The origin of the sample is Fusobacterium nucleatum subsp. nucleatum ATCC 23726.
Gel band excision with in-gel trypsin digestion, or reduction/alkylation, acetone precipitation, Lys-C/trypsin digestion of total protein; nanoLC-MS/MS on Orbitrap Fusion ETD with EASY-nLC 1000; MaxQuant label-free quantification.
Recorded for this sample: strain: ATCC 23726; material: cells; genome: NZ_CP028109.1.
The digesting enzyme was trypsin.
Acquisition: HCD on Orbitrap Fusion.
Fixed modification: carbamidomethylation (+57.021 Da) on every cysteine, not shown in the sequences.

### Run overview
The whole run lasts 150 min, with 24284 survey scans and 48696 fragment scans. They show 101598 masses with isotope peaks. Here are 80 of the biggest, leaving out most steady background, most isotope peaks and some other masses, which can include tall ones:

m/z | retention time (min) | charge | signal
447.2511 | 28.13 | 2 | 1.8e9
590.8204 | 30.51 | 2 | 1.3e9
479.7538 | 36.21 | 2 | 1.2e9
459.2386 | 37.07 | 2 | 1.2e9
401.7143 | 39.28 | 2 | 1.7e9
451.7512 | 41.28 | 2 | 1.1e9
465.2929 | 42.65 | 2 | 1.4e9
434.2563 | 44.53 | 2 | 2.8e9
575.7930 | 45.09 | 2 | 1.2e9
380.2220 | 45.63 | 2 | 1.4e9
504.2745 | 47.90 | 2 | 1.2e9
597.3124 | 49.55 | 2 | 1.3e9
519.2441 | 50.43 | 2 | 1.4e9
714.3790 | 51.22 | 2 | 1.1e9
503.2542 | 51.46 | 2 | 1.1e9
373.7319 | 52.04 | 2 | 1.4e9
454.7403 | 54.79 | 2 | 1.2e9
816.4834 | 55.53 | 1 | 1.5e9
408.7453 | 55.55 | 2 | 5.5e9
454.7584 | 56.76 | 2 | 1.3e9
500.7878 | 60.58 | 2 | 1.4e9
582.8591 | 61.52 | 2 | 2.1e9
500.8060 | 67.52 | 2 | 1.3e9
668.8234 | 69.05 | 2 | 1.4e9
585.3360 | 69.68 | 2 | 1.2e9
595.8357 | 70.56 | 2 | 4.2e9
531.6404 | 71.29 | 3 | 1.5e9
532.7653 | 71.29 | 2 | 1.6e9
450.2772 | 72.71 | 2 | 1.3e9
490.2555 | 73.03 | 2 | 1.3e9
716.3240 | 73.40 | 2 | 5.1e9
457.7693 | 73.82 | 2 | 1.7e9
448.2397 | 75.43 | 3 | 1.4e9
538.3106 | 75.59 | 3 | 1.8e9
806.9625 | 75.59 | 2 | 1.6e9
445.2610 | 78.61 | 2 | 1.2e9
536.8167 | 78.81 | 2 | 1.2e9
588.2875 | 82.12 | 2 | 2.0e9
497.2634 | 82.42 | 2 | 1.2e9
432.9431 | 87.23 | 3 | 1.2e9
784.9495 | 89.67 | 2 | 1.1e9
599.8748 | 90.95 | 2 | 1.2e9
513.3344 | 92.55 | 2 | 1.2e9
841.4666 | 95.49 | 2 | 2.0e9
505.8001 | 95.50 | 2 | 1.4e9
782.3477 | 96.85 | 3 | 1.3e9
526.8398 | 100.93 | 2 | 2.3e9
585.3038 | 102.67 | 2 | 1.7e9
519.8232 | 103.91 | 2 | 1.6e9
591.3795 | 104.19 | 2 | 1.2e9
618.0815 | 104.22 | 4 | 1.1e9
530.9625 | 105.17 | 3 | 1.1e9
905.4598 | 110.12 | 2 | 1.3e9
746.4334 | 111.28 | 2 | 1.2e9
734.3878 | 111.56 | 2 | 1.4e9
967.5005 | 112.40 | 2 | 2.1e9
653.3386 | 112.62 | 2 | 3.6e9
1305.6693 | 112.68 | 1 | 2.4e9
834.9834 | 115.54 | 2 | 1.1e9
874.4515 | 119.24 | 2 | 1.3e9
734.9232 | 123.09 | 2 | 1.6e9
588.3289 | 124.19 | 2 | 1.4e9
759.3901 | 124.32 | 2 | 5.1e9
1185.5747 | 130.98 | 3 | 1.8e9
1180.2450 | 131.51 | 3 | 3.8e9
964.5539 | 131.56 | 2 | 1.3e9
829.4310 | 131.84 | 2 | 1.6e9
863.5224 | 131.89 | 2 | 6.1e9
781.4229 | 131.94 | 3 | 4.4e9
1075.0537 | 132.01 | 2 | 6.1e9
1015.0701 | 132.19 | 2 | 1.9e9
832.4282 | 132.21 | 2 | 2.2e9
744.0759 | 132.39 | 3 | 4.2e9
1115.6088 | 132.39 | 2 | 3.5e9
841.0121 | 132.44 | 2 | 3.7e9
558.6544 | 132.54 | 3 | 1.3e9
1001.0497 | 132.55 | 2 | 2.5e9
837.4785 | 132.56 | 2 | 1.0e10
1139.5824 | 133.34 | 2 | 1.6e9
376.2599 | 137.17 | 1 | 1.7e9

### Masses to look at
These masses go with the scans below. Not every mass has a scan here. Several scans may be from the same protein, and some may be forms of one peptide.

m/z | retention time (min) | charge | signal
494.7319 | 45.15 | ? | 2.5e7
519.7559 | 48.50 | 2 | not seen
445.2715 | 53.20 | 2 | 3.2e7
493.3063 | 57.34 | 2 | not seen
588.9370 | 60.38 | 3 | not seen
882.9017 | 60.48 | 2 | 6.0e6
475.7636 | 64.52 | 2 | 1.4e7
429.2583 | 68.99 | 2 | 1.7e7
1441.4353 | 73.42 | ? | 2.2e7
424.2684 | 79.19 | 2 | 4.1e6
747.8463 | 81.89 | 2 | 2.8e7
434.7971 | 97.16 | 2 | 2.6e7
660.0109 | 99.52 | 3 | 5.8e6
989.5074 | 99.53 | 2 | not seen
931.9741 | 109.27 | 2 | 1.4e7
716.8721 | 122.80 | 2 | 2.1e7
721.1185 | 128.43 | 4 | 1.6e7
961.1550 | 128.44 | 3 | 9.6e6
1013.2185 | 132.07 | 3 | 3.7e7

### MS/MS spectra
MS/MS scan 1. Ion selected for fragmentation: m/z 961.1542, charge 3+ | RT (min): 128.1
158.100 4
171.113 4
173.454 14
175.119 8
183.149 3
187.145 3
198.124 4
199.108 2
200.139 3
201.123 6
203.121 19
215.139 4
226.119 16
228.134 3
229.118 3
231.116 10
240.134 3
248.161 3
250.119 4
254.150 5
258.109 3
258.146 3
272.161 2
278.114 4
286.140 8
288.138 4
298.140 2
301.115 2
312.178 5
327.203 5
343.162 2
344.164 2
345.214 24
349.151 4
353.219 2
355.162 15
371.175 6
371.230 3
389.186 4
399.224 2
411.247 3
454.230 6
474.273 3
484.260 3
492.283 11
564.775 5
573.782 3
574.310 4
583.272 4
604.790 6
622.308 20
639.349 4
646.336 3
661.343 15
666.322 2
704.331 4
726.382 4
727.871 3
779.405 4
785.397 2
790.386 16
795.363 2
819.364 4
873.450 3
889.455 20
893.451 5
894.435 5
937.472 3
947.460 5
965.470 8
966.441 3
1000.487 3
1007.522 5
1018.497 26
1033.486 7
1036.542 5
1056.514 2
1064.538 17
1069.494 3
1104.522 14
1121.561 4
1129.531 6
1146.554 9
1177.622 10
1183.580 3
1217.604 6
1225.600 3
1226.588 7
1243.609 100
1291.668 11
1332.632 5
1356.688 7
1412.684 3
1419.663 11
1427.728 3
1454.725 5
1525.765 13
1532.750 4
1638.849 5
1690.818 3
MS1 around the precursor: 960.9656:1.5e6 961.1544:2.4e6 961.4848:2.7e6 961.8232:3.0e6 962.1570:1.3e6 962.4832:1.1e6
Annotation: {"y1": 175.119, "y2": 312.178, "y3": 411.247, "y4": 574.310, "y5": 661.343, "y6": 790.386, "y7": 889.455, "y8": 1018.497, "y9": 1146.554, "y9++": 573.782, "y10": 1243.609, "y10++": 622.308, "y11": 1356.688, "y12": 1427.728, "b2": 171.113, "b3": 286.140, "b4": 399.224, "b9": 965.470, "b10": 1064.538, "b11": 1177.622, "b12": 1291.668, "b12++": 646.336, "b13": 1454.725, "b13++": 727.871, "b14": 1525.765, "b15": 1638.849, "y8-H2O": 1000.487, "y9-NH3": 1129.531, "y9-H2O++": 564.775, "y10-H2O": 1225.600, "y10-NH3": 1226.588, "b9-H2O": 947.460, "a3": 258.146, "a4": 371.230, "a9": 937.472, "a10": 1036.542, "PQ-CO internal": 198.124, "IN-CO internal": 200.139, "LS internal": 201.123, "PQ internal": 226.119, "IN internal": 228.134, "ID internal": 229.118, "NY-CO internal": 250.119, "QE internal": 258.109, "NY internal": 278.114, "VIN internal": 327.203, "DIN internal": 343.162, "NYA internal": 349.151, "PQE internal": 355.162, "PQEV internal": 454.230, "PQEVE internal": 583.272}
Peptide call: GIDINDLSHVINYAIPQEVESYVHR [0.99]
Protein: RNA helicase (HMPREF0397_1226, D5RDE1)

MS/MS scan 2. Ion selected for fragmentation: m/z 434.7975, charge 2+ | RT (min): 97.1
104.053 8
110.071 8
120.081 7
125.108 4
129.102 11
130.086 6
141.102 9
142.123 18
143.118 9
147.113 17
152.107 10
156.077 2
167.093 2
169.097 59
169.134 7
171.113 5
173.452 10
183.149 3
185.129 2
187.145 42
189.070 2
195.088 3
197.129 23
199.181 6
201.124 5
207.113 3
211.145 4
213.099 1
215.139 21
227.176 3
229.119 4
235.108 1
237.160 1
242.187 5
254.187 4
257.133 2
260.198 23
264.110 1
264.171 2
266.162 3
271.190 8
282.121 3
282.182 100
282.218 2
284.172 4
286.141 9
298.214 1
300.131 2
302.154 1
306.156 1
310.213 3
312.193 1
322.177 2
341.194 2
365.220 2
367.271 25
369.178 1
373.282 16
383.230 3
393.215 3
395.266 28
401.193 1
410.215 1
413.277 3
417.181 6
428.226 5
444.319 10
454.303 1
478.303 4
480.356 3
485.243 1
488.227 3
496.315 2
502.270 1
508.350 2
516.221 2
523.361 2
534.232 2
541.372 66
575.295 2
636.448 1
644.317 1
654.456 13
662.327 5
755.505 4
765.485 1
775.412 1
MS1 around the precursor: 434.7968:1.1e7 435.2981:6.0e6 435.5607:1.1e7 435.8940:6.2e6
Annotation: {"y1": 147.113, "y2": 260.198, "y3": 373.282, "y4": 444.319, "y5": 541.372, "y5++": 271.190, "y6": 654.456, "y7": 755.505, "b2": 215.139, "b5": 496.315, "y1-H2O": 129.102, "y1-NH3": 130.086, "y2-H2O": 242.187, "b2-H2O": 197.129, "b3-H2O": 310.213, "b5-H2O": 478.303, "a2": 187.145, "IPA internal": 282.182, "ALL internal": 298.214, "TIP internal": 312.193, "TIPA internal": 383.230, "IPAL internal": 395.266}
Peptide call: LTIPALLK [0.99]
Protein: RNA helicase (HMPREF0397_1226, D5RDE1)
Likely interfering peptide: MGIDLLSFSGHK, charge 3, m/z 435.56; its peaks: b2 189.070, y2 284.172, b3 302.154, y3 341.194, b4 417.181, y4 428.226, y5 575.295, y6 662.327, y7 775.412

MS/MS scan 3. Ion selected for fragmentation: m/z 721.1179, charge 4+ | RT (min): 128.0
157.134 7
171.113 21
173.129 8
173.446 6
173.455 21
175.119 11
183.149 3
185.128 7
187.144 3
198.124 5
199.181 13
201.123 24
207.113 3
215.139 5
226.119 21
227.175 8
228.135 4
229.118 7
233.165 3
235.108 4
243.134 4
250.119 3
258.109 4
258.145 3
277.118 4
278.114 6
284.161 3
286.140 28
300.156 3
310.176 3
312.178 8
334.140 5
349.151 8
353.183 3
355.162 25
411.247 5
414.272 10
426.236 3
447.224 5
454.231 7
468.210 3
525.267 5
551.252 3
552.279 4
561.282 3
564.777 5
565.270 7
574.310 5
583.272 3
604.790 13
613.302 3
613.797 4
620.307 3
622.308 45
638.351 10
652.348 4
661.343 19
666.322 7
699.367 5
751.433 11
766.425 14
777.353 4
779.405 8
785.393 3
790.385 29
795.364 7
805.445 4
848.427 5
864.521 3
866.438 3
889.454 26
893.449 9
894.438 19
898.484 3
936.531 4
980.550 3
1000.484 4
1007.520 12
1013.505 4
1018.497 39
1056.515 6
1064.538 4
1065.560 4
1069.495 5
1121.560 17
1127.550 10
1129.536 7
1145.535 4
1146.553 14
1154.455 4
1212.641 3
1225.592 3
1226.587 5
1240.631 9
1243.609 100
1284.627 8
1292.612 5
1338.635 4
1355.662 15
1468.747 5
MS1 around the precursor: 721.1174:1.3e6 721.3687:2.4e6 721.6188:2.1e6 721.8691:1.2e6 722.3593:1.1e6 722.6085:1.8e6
The same neutral mass as scan 1, in a different charge state and at about the same time. Recurring here: scan 1's y4, y5, y6, y7, y8, y9, y10 and y10++.
Annotation: {"y1": 175.119, "y2": 312.178, "y3": 411.247, "y4": 574.310, "y5": 661.343, "y6": 790.385, "y7": 889.454, "y8": 1018.497, "y9": 1146.553, "y10": 1243.609, "y10++": 622.308, "b2": 171.113, "b3": 286.140, "b10": 1064.538, "y8-H2O": 1000.484, "y9-NH3": 1129.536, "y9-H2O++": 564.777, "y9-NH3++": 565.270, "y10-H2O": 1225.592, "y10-NH3": 1226.587, "y10-H2O++": 613.302, "y10-NH3++": 613.797, "a3": 258.145, "AI-CO internal": 157.134, "LS-CO internal": 173.129, "AI internal": 185.128, "PQ-CO internal": 198.124, "LS internal": 201.123, "YA-CO internal": 207.113, "PQ internal": 226.119, "IN internal": 228.135, "ID internal": 229.118, "YA internal": 235.108, "NY-CO internal": 250.119, "QE internal": 258.109, "NY internal": 278.114, "NYA internal": 349.151, "PQE internal": 355.162, "PQEV internal": 454.231, "PQEVE internal": 583.272}
Peptide call: GIDINDLSHVINYAIPQEVESYVHR [0.99]
Protein: RNA helicase (HMPREF0397_1226, D5RDE1)

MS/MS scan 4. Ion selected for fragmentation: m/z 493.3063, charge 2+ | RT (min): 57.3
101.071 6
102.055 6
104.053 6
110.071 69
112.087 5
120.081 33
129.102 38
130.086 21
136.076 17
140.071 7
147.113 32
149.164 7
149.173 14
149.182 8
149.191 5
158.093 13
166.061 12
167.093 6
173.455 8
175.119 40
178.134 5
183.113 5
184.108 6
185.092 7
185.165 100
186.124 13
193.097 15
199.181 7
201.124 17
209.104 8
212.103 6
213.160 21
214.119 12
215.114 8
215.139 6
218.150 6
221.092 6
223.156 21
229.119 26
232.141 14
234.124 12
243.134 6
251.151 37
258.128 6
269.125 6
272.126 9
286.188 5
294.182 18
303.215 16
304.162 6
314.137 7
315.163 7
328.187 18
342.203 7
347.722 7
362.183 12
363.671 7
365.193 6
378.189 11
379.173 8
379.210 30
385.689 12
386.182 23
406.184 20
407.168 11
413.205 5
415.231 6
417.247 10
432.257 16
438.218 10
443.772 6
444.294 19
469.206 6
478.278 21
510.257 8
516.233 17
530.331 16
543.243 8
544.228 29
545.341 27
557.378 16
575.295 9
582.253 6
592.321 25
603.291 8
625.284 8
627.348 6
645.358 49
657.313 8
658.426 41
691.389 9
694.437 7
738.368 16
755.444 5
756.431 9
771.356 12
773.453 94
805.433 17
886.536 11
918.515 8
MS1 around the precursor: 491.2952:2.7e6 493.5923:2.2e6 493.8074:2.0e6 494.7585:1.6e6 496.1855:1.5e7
Annotation: {"y1": 147.113, "y2": 303.215, "y3": 432.257, "y4": 545.341, "y5": 658.426, "y6": 773.453, "y7": 886.536, "y7++": 443.772, "b2": 213.160, "b3": 328.187, "y1-H2O": 129.102, "y1-NH3": 130.086, "y2-NH3": 286.188, "y3-NH3": 415.231, "y6-H2O": 755.444, "y6-NH3": 756.431, "a2": 185.165, "IDL internal": 342.203, "E immonium": 102.055, "R-NH3 immonium": 112.087}
Peptide call: VIDLIERK [0.99]
Protein: RNA helicase (HMPREF0397_1226, D5RDE1)

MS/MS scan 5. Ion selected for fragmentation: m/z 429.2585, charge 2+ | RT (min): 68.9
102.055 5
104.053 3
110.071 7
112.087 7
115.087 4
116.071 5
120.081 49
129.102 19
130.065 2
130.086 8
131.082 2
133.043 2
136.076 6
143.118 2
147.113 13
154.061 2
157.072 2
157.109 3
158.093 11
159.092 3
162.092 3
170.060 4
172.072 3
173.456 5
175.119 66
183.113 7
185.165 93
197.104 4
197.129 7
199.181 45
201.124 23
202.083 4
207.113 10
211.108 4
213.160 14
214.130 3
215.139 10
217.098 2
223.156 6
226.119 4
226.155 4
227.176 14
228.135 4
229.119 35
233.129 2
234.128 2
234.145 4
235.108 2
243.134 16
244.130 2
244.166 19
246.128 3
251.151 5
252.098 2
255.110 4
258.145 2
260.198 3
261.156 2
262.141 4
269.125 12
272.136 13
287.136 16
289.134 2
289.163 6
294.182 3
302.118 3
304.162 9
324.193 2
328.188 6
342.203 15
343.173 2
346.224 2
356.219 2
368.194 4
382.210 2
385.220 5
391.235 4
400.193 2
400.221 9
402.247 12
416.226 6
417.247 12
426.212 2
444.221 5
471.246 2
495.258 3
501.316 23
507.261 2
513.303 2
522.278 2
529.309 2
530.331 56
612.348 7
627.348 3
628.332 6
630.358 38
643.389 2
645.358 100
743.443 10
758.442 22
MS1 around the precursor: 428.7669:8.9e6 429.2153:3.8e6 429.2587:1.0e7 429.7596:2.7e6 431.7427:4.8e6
Compared with scan 4, the neutral mass is about 128.10 Da lighter. The peaks in common include that scan's b2 and b3. Shifted by that mass: that scan's y2 to 175.119 (y1 here), y3 to 304.162 (y2 here), y4 to 417.247 (y3 here), y5 to 530.331 (y4 here), y6 to 645.358 (y5 here).
Annotation: {"y1": 175.119, "y2": 304.162, "y3": 417.247, "y4": 530.331, "y5": 645.358, "y6": 758.442, "b2": 213.160, "b3": 328.188, "y1-H2O": 157.109, "y1-NH3": 158.093, "y2-NH3": 287.136, "y3-NH3": 400.221, "y4-NH3": 513.303, "y5-H2O": 627.348, "y5-NH3": 628.332, "a2": 185.165, "ID-CO internal": 201.124, "IE-CO internal": 215.139, "ID internal": 229.119, "IE internal": 243.134, "IDL internal": 342.203, "DLIE internal": 471.246, "E immonium": 102.055, "R-NH3 immonium": 112.087}
Peptide call: VIDLIER [0.99]
Protein: RNA helicase (HMPREF0397_1226, D5RDE1)
Likely interfering peptide: LLEVLNR, charge 2, m/z 428.77; its peaks: b2 227.176, y2 289.163, b3 356.219, y3 402.247, y4 501.316, y5 630.358, y6 743.443

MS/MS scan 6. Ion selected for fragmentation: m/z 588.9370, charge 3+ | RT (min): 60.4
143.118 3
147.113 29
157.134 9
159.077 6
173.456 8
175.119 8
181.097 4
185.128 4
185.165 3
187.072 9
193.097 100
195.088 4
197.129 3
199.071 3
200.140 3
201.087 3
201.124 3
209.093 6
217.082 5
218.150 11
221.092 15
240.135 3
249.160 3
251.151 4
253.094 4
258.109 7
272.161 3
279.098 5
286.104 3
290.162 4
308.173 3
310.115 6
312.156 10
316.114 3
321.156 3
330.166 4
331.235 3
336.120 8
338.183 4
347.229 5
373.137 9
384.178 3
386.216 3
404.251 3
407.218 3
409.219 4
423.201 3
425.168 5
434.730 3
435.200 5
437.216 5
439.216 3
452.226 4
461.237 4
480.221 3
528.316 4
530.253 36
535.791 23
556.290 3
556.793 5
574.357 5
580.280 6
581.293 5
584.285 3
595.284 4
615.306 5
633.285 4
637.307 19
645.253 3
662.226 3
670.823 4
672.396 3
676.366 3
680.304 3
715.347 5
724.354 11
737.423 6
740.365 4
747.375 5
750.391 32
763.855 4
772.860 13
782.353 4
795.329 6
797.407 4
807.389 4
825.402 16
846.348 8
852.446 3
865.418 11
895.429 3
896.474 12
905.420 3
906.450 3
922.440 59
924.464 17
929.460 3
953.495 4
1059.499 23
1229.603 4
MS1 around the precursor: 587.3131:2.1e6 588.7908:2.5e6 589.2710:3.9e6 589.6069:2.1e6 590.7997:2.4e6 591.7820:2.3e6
Annotation: {"y1": 175.119, "y2": 338.183, "y3": 452.226, "y4": 580.280, "y5": 637.307, "y6": 750.391, "y7": 865.418, "y8": 922.440, "y9": 1059.499, "y9++": 530.253, "y11": 1229.603, "y11++": 615.306, "y13++": 715.347, "y14++": 772.860, "b2": 221.092, "b3": 336.120, "y2-NH3": 321.156, "y3-NH3": 435.200, "y8-NH3": 905.420, "y12-H2O++": 670.823, "y14-H2O++": 763.855, "a2": 193.097, "DA-CO internal": 159.077, "DA internal": 187.072, "HG internal": 195.088, "AE internal": 201.087, "LH internal": 251.151, "AEG internal": 258.109, "YD internal": 279.098, "GLH internal": 308.173, "HGD internal": 310.115, "DAE internal": 316.114, "DAEG internal": 373.137, "LHGD internal": 423.201, "EGLH internal": 437.216}
Peptide call: GYDAEGLHGDIGQNYR [0.99]
Protein: RNA helicase (HMPREF0397_1226, D5RDE1)

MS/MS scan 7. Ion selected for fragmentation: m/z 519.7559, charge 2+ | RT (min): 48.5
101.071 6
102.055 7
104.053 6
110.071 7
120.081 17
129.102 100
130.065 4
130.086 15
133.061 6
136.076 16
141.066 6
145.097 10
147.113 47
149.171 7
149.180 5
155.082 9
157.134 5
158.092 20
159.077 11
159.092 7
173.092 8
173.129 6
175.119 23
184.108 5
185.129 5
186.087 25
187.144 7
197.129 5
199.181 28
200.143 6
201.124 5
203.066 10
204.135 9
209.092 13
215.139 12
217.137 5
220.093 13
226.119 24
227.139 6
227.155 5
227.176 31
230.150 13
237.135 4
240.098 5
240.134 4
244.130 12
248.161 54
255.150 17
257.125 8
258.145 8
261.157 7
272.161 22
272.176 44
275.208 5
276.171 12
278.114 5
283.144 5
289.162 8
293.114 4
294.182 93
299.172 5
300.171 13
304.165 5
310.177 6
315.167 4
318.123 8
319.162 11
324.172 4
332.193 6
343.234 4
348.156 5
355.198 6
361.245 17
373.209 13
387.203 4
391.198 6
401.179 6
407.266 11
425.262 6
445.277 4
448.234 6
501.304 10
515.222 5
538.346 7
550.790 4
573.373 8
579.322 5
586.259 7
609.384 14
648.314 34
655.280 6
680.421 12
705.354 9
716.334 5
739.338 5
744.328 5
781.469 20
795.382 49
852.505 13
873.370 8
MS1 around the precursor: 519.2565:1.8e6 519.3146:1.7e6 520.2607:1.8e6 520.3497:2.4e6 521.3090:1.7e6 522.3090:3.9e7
Annotation: {"y1": 175.119, "y3": 448.234, "y5": 648.314, "y6": 795.382, "b2": 244.130, "b3": 391.198, "y1-NH3": 158.092, "y2-NH3": 318.123, "b2-H2O": 226.119, "E immonium": 102.055, "F immonium": 120.081}
Peptide call: DKFEALCR [0.80]; else other [0.20]
Protein: RNA helicase (HMPREF0397_1226, D5RDE1), if the peptide is right

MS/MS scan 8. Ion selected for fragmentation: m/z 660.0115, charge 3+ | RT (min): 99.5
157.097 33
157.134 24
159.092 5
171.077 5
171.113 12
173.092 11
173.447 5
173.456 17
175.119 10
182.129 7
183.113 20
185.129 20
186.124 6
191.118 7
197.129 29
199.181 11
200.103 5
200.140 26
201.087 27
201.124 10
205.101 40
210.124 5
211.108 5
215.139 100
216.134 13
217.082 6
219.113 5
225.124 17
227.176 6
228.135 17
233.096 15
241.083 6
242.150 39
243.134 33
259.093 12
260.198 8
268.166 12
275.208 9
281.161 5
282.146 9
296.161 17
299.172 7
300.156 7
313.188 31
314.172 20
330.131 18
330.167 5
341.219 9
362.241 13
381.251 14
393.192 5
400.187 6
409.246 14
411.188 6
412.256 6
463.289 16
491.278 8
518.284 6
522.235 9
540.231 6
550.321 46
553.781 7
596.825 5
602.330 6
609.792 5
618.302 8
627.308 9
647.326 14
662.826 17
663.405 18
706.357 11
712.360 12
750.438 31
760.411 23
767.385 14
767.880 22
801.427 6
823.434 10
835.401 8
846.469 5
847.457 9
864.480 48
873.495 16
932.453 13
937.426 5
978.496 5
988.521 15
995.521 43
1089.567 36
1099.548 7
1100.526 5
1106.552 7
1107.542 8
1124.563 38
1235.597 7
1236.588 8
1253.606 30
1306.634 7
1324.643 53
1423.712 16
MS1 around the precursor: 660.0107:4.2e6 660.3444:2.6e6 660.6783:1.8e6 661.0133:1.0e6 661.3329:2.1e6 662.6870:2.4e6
Annotation: {"y2": 275.208, "y3": 362.241, "y4": 463.289, "y5": 550.321, "y6": 663.405, "y7": 750.438, "y8": 864.480, "y9": 995.521, "y10": 1124.563, "y11": 1253.606, "y11++": 627.308, "y12": 1324.643, "y12++": 662.826, "y13": 1423.712, "y13++": 712.360, "b2": 243.134, "b3": 314.172, "y8-H2O": 846.469, "y8-NH3": 847.457, "y9-NH3": 978.496, "y10-H2O": 1106.552, "y10-NH3": 1107.542, "y10-H2O++": 553.781, "y11-H2O": 1235.597, "y11-NH3": 1236.588, "y11-H2O++": 618.302, "y12-H2O": 1306.634, "y14-H2O++": 767.385, "y14-NH3++": 767.880, "b2-H2O": 225.124, "b3-H2O": 296.161, "b4-H2O": 409.246, "a2": 215.139, "LA-CO internal": 157.134, "VA internal": 171.113, "AE-CO internal": 173.092, "SL-H2O internal": 183.113, "LA internal": 185.129, "QV-CO internal": 200.140, "AE internal": 201.087, "SL internal": 201.124, "SK internal": 216.134, "QV internal": 228.135, "EE-H2O internal": 241.083, "LQ internal": 242.150, "EE internal": 259.093, "VAE-H2O internal": 282.146, "QVA internal": 299.172, "VAE internal": 300.156, "ALQ internal": 313.188, "AEE internal": 330.131, "LQV internal": 341.219, "ALQV internal": 412.256}
Peptide call: ELALQVAEEMNSLSTSKK [0.99]
Protein: RNA helicase (HMPREF0397_1226, D5RDE1)

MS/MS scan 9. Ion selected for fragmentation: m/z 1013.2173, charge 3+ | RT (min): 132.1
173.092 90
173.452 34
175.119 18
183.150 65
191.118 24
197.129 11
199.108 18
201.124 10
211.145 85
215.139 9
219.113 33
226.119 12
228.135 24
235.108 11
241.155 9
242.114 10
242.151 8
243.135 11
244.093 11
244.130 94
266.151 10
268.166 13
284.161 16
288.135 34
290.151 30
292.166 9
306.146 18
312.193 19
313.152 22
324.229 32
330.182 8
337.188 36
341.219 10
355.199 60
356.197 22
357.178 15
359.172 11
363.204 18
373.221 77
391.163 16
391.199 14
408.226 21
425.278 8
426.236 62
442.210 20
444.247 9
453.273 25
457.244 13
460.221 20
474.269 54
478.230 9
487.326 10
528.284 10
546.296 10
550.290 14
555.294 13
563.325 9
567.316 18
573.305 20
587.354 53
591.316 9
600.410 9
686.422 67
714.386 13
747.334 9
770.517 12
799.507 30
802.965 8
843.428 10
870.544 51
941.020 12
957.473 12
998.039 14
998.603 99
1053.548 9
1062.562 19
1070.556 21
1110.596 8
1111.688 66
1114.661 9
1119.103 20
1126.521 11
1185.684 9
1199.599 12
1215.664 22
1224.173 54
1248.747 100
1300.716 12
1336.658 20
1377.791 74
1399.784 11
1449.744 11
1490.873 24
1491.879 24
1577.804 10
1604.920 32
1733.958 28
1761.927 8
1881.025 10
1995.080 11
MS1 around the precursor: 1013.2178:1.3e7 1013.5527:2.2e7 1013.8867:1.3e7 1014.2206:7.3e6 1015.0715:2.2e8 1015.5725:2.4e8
Annotation: {"y1": 175.119, "y3": 373.221, "y4": 474.269, "y5": 587.354, "y6": 686.422, "y7": 799.507, "y8": 870.544, "y9": 998.603, "y10": 1111.688, "y11": 1248.747, "y12": 1377.791, "y13": 1490.873, "y14": 1604.920, "y14++": 802.965, "y15": 1733.958, "y16": 1881.025, "y16++": 941.020, "y17": 1995.080, "y17++": 998.039, "y18++": 1062.562, "y19++": 1119.103, "y21++": 1224.173, "b2": 173.092, "b3": 244.130, "b4": 391.199, "b5": 478.230, "b6": 591.316, "y3-NH3": 356.197, "y4-NH3": 457.244, "y18-H2O++": 1053.548, "y19-NH3++": 1110.596, "y21-NH3++": 1215.664, "b3-H2O": 226.119, "b5-H2O": 460.221, "b6-H2O": 573.305, "a4": 363.204, "a6": 563.325, "LP-CO internal": 183.150, "AF-CO internal": 191.118, "LT-H2O internal": 197.129, "TP internal": 199.108, "SL internal": 201.124, "LP internal": 211.145, "LT internal": 215.139, "AF internal": 219.113, "NL internal": 228.135, "FS internal": 235.108, "IQ internal": 242.151, "IE internal": 243.135, "EN internal": 244.093, "AFS-H2O internal": 288.135, "AAF internal": 290.151, "AFS internal": 306.146, "LTP internal": 312.193, "LPI internal": 324.229, "IEN internal": 357.178, "ENF internal": 391.163, "PIIE internal": 453.273, "PIIEN internal": 567.316, "PIIENF internal": 714.386, "y13 isotope": 1491.879}
Peptide call: TAAFSLPIIENFENLEHIQAIVLTPTR [0.99]
Protein: RNA helicase (HMPREF0397_1226, D5RDE1)

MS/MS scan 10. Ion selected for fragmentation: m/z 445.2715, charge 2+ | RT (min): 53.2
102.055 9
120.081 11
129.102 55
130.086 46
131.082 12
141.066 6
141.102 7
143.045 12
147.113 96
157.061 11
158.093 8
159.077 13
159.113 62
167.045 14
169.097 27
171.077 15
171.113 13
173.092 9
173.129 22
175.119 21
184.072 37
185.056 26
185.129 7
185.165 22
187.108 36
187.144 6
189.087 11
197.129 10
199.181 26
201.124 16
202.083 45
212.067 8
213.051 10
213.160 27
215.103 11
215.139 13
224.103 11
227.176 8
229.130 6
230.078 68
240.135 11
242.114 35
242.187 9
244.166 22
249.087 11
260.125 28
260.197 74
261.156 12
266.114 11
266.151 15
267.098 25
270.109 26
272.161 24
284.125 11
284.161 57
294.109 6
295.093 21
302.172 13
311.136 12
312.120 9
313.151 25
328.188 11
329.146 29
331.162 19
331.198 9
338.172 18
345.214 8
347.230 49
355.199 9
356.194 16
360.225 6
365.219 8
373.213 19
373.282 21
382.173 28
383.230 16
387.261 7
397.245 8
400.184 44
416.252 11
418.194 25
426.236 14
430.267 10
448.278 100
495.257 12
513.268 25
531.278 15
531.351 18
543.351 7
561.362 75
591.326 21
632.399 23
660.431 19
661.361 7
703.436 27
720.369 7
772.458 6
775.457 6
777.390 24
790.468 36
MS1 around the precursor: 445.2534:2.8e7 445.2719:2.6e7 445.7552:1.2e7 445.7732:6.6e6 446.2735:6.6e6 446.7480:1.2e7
Annotation: {"y1": 147.113, "y2": 260.197, "y3": 373.282, "y5": 531.351, "y6": 632.399, "y7": 703.436, "y8": 790.468, "b2": 187.108, "y1-H2O": 129.102, "y1-NH3": 130.086, "y2-H2O": 242.187, "y8-H2O": 772.458, "b2-H2O": 169.097, "b3-H2O": 240.135, "a2": 159.113, "SAT-H2O internal": 242.114, "SAT internal": 260.125, "SAL internal": 272.161, "ATSA internal": 331.162}
Peptide call: VSATSALIK [0.98]
Protein: Transcription termination factor Rho (rho, Q8RG42)
Likely interfering peptide: NDVITSIK, charge 2, m/z 445.25; its peaks: b2 230.078, b3 329.146, y3 347.230, y4 448.278, y5 561.362, y6 660.431, y7 775.457

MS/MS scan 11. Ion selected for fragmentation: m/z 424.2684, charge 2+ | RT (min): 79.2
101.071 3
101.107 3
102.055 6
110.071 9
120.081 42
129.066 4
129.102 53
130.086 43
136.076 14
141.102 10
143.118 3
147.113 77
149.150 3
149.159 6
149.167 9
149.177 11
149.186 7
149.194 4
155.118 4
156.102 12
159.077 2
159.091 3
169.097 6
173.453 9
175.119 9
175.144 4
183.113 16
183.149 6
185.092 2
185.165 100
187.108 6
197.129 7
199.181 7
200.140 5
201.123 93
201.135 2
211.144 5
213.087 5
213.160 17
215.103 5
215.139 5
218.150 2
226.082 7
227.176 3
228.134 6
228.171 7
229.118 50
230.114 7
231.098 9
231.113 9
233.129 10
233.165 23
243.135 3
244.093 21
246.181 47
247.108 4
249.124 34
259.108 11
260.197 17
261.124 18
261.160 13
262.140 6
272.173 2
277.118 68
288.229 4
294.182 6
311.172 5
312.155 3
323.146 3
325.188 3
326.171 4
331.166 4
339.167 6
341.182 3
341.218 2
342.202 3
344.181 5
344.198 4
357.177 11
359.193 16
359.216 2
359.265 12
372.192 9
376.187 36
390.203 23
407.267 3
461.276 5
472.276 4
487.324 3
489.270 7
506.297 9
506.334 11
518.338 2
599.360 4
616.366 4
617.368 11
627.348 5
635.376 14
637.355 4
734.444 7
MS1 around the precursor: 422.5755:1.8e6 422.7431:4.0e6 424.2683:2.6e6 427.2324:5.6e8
Annotation: {"y1": 147.113, "y2": 246.181, "y3": 359.265, "y4": 506.334, "y5": 635.376, "y6": 734.444, "b2": 213.160, "b3": 342.202, "b4": 489.270, "y1-H2O": 129.102, "y1-NH3": 130.086, "y2-H2O": 228.171, "y5-H2O": 617.368, "y6-NH3++": 359.216, "a2": 185.165, "a4": 461.276, "EFI-H2O internal": 372.192, "VEF internal": 376.187, "EFI internal": 390.203, "K immonium": 101.107, "E immonium": 102.055, "F immonium": 120.081}
Peptide call: LVEFIVK [0.99]
Protein: RNA helicase (HMPREF0397_1226, D5RDE1)

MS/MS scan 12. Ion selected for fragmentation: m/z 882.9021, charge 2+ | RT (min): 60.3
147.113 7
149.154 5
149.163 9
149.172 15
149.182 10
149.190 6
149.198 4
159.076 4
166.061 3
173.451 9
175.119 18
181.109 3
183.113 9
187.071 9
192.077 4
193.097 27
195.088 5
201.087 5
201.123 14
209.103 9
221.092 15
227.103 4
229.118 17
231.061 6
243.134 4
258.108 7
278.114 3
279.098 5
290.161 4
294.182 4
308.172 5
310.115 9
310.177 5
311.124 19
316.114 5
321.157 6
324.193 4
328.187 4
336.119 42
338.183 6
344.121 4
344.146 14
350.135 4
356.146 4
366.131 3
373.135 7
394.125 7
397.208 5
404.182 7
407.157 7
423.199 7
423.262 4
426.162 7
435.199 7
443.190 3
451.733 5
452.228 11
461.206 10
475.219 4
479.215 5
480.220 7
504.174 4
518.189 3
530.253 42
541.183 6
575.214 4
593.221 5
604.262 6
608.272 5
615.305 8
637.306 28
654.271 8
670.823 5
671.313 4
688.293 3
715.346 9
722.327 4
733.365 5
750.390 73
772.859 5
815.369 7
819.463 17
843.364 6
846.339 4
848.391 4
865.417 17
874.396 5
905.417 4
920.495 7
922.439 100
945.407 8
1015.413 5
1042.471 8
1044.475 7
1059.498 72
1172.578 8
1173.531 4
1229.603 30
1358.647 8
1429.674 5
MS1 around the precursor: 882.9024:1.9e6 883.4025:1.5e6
The same neutral mass as scan 6, at another charge and at about the same time. Recurring here: that scan's y7, y8, y9, y9++, y11, y11++, y13++ and y14++.
Annotation: {"y1": 175.119, "y2": 338.183, "y3": 452.228, "y5": 637.306, "y6": 750.390, "y7": 865.417, "y8": 922.439, "y9": 1059.498, "y9++": 530.253, "y10": 1172.578, "y11": 1229.603, "y11++": 615.305, "y12": 1358.647, "y13": 1429.674, "y13++": 715.346, "y14++": 772.859, "b2": 221.092, "b3": 336.119, "b4": 407.157, "b6": 593.221, "b8": 843.364, "b10": 1015.413, "y2-NH3": 321.157, "y3-NH3": 435.199, "y6-NH3": 733.365, "y7-NH3": 848.391, "y8-NH3": 905.417, "y9-NH3": 1042.471, "y12-H2O++": 670.823, "y12-NH3++": 671.313, "b5-H2O": 518.189, "b6-H2O": 575.214, "b7-H2O": 688.293, "a2": 193.097, "a8": 815.369, "prec-NH3++": 874.396, "DA-CO internal": 159.076, "DA internal": 187.071, "HG internal": 195.088, "AE internal": 201.087, "DI-CO internal": 201.123, "DI internal": 229.118, "AEG internal": 258.108, "NY internal": 278.114, "YD internal": 279.098, "GLH internal": 308.172, "HGD internal": 310.115, "DAE internal": 316.114, "YDA internal": 350.135, "DAEG internal": 373.135, "LHGD internal": 423.199}
Peptide call: GYDAEGLHGDIGQNYR [0.99]
Protein: RNA helicase (HMPREF0397_1226, D5RDE1)

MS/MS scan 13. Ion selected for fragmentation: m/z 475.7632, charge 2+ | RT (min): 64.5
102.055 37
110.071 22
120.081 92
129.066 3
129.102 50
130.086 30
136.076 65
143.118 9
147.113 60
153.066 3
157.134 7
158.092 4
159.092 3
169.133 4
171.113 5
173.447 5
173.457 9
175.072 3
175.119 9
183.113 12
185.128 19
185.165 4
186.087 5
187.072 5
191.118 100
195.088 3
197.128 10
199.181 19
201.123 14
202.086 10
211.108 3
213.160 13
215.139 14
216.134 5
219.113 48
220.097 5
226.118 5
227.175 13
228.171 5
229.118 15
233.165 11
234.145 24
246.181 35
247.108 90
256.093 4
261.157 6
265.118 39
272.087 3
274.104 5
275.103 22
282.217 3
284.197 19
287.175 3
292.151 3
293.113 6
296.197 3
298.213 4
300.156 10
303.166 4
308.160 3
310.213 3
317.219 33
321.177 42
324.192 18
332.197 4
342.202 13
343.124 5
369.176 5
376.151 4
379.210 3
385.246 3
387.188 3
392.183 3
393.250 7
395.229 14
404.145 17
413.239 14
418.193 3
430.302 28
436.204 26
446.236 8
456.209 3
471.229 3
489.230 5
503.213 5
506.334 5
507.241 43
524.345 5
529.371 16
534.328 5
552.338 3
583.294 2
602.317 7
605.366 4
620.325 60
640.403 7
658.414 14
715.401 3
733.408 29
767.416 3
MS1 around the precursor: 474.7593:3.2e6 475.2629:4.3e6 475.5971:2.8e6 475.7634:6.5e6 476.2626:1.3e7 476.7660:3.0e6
Annotation: {"y1": 147.113, "y2": 246.181, "y3": 317.219, "y4": 430.302, "y5": 529.371, "y6": 658.414, "b2": 293.113, "y1-H2O": 129.102, "y1-NH3": 130.086, "y2-H2O": 228.171, "y6-H2O": 640.403, "b2-H2O": 275.103, "b3-H2O": 404.145, "b4-H2O": 503.213, "a1": 102.055, "a2": 265.118, "VLA internal": 284.197, "EVL-H2O internal": 324.192, "EVL internal": 342.202, "YEV internal": 392.183, "EVLA internal": 413.239, "Y immonium": 136.076}
Peptide call: EYEVLAVK [0.99]
Protein: RNA helicase (HMPREF0397_1226, D5RDE1)
Likely interfering peptide: AFILADSSK, charge 2, m/z 476.26; its peaks: b2 219.113, y2 234.145, y3 321.177, b3 332.197, y4 436.204, y5 507.241, y6 620.325, y7 733.408

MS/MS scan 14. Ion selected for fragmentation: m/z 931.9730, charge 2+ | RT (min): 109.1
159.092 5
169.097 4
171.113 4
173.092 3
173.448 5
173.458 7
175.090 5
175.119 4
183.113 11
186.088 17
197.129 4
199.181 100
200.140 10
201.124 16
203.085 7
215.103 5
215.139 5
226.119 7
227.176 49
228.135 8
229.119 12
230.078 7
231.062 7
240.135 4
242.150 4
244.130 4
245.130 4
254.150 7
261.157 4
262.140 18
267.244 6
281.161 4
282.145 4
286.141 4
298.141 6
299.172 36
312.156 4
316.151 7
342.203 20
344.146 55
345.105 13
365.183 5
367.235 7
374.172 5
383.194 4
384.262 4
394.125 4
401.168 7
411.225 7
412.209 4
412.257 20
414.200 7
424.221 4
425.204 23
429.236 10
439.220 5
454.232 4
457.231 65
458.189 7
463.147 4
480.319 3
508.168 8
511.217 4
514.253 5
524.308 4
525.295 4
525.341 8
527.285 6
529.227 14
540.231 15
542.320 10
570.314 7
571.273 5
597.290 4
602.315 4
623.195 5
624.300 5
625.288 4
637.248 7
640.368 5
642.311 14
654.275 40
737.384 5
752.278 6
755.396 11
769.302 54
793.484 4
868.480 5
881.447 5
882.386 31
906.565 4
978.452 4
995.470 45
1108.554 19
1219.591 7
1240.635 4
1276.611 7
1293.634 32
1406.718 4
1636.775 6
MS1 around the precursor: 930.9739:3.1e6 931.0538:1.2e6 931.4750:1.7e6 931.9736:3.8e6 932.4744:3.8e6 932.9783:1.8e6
Annotation: {"y2": 262.140, "y3": 425.204, "y4": 540.231, "y5": 654.275, "y6": 769.302, "y7": 882.386, "y8": 995.470, "y9": 1108.554, "y11": 1293.634, "y12": 1406.718, "y14": 1636.775, "b2": 227.176, "b3": 342.203, "b4": 457.231, "b5": 570.314, "b7": 755.396, "b8": 868.480, "y2-H2O": 244.130, "y5-NH3": 637.248, "y6-NH3": 752.278, "y8-NH3": 978.452, "y10-NH3": 1219.591, "y11-NH3": 1276.611, "b4-H2O": 439.220, "b7-H2O": 737.384, "a2": 199.181, "a4": 429.236, "a5": 542.320, "IG internal": 171.113, "GQ internal": 186.088, "ID-CO internal": 201.124, "ID internal": 229.119, "DN internal": 230.078, "DD internal": 231.062, "QI internal": 242.150, "DIG internal": 286.141, "IGQ internal": 299.172, "IDD internal": 344.146, "DND internal": 345.105, "DYD internal": 394.125, "DDIG internal": 401.168, "IGQI internal": 412.257, "DIGQ internal": 414.200, "IDND internal": 458.189, "DNDY internal": 508.168}
Peptide call: IIDDIGQILIDNDYDK [0.99]
Protein: RNA helicase (HMPREF0397_1226, D5RDE1)

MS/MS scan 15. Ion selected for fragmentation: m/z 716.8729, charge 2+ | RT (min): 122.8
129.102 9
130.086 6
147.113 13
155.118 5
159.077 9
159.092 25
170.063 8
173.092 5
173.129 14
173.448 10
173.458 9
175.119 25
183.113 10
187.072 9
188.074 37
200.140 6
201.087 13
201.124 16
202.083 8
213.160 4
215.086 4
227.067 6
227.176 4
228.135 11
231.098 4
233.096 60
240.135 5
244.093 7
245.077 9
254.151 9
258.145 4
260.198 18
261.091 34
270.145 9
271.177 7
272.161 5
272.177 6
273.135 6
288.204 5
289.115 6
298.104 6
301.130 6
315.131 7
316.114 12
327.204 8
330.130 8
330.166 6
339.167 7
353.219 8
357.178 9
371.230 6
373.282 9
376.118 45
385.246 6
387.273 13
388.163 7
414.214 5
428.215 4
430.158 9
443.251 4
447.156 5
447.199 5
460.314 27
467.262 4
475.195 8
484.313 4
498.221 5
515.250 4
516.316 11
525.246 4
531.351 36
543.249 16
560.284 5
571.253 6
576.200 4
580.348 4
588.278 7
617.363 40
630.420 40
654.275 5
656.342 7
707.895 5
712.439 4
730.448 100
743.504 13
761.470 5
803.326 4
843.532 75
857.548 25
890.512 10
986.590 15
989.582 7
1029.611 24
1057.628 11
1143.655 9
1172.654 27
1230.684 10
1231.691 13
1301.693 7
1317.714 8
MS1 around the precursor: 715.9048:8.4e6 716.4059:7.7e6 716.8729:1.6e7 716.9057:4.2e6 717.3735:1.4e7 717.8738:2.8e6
Annotation: {"y1": 147.113, "y2": 260.198, "y3": 373.282, "y4": 460.314, "y5": 531.351, "y6": 630.420, "y7": 743.504, "y8": 857.548, "y9": 986.590, "y10": 1057.628, "y11": 1172.654, "y12": 1301.693, "b2": 261.091, "b3": 376.118, "b4": 447.156, "b5": 576.200, "b7": 803.326, "y1-H2O": 129.102, "y1-NH3": 130.086, "a2": 233.096, "VAS-H2O internal": 240.135, "ASL-H2O internal": 254.151, "VAS internal": 258.145, "ASL internal": 272.161, "EDA-H2O internal": 298.104, "AEN internal": 315.131, "EDA internal": 316.114, "NIV internal": 327.204, "ENI-H2O internal": 339.167, "ENI internal": 357.178, "IVAS internal": 371.230, "ASLL internal": 385.246, "AENI internal": 428.215, "DAEN internal": 430.158}
Peptide call: MEDAENIVASLLK [0.99]
Protein: RNA helicase (HMPREF0397_1226, D5RDE1)
Likely interfering peptide: LSSNWILTEVLR, charge 2, m/z 715.90; its peaks: y1 175.119, b2 201.124, y2 288.204, y3 387.273, y4 516.316, b5 588.278, y5 617.363, y6 730.448, y7 843.532, y8 1029.611, y9 1143.655, y10 1230.684, y11 1317.714

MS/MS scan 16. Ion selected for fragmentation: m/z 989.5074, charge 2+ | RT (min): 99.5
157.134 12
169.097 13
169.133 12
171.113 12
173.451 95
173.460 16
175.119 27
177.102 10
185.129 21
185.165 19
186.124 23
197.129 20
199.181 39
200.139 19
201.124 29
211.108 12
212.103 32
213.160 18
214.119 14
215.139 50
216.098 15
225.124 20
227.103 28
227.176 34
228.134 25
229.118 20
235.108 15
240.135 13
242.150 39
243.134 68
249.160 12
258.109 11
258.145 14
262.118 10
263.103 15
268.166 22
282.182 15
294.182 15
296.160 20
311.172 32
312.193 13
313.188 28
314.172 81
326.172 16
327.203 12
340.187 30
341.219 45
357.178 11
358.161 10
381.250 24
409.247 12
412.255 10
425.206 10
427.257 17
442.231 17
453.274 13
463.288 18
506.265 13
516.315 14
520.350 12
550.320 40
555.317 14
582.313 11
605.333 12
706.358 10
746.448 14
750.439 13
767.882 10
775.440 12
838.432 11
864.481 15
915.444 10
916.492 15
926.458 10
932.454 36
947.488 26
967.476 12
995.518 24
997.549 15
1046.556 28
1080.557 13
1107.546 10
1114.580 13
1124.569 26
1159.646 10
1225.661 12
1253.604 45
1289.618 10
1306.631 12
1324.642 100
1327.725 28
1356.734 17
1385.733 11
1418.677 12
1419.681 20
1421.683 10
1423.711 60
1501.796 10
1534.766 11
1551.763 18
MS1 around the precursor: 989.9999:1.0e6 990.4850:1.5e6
Same neutral mass as scan 8, in a different charge state and at about the same time. Shared peaks include that scan's y5, y7, y8, y9, y10, y11, y12 and y13.
Annotation: {"y4": 463.288, "y5": 550.320, "y7": 750.439, "y8": 864.481, "y9": 995.518, "y10": 1124.569, "y11": 1253.604, "y12": 1324.642, "y13": 1423.711, "y14": 1551.763, "b2": 243.134, "b3": 314.172, "b4": 427.257, "b5": 555.317, "y10-NH3": 1107.546, "y12-H2O": 1306.631, "y14-NH3++": 767.882, "b2-H2O": 225.124, "b3-H2O": 296.160, "b4-H2O": 409.247, "a2": 215.139, "ALQ internal": 313.188, "LQV internal": 341.219, "ALQV internal": 412.255}
Peptide call: ELALQVAEEMNSLSTSKK [0.90]
Protein: RNA helicase (HMPREF0397_1226, D5RDE1)

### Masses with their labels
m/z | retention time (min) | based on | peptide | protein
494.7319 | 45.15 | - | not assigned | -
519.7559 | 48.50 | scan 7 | DKFEALCR (uncertain) | RNA helicase (D5RDE1), if the peptide is right
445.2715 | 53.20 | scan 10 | VSATSALIK | rho
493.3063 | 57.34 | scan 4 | VIDLIERK | RNA helicase (D5RDE1)
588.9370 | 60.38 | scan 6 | GYDAEGLHGDIGQNYR | RNA helicase (D5RDE1)
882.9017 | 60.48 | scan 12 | GYDAEGLHGDIGQNYR | RNA helicase (D5RDE1)
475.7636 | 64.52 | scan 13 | EYEVLAVK | RNA helicase (D5RDE1)
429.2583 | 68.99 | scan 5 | VIDLIER | RNA helicase (D5RDE1)
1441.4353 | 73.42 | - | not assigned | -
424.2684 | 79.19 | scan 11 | LVEFIVK | RNA helicase (D5RDE1)
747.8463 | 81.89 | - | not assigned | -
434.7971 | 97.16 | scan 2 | LTIPALLK | RNA helicase (D5RDE1)
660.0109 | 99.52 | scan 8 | ELALQVAEEMNSLSTSKK | RNA helicase (D5RDE1)
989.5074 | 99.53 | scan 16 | ELALQVAEEMNSLSTSKK | RNA helicase (D5RDE1)
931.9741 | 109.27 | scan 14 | IIDDIGQILIDNDYDK | RNA helicase (D5RDE1)
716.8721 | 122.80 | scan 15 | MEDAENIVASLLK | RNA helicase (D5RDE1)
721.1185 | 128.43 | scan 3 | GIDINDLSHVINYAIPQEVESYVHR | RNA helicase (D5RDE1)
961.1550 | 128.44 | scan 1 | GIDINDLSHVINYAIPQEVESYVHR | RNA helicase (D5RDE1)
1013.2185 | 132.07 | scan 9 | TAAFSLPIIENFENLEHIQAIVLTPTR | RNA helicase (D5RDE1)

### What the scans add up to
- Scans 1, 2, 3, 4, 5, 6, 8, 9, 11, 12, 13, 14, 15 and 16: 11 peptides of RNA helicase (HMPREF0397_1226, D5RDE1). These scans cover residues 37-44, 60-104, 137-144, 205-212, 270-285, 309-333, 388-403, 414-426 and 469-475 of its 528 residues. Scan 7 may belong here too.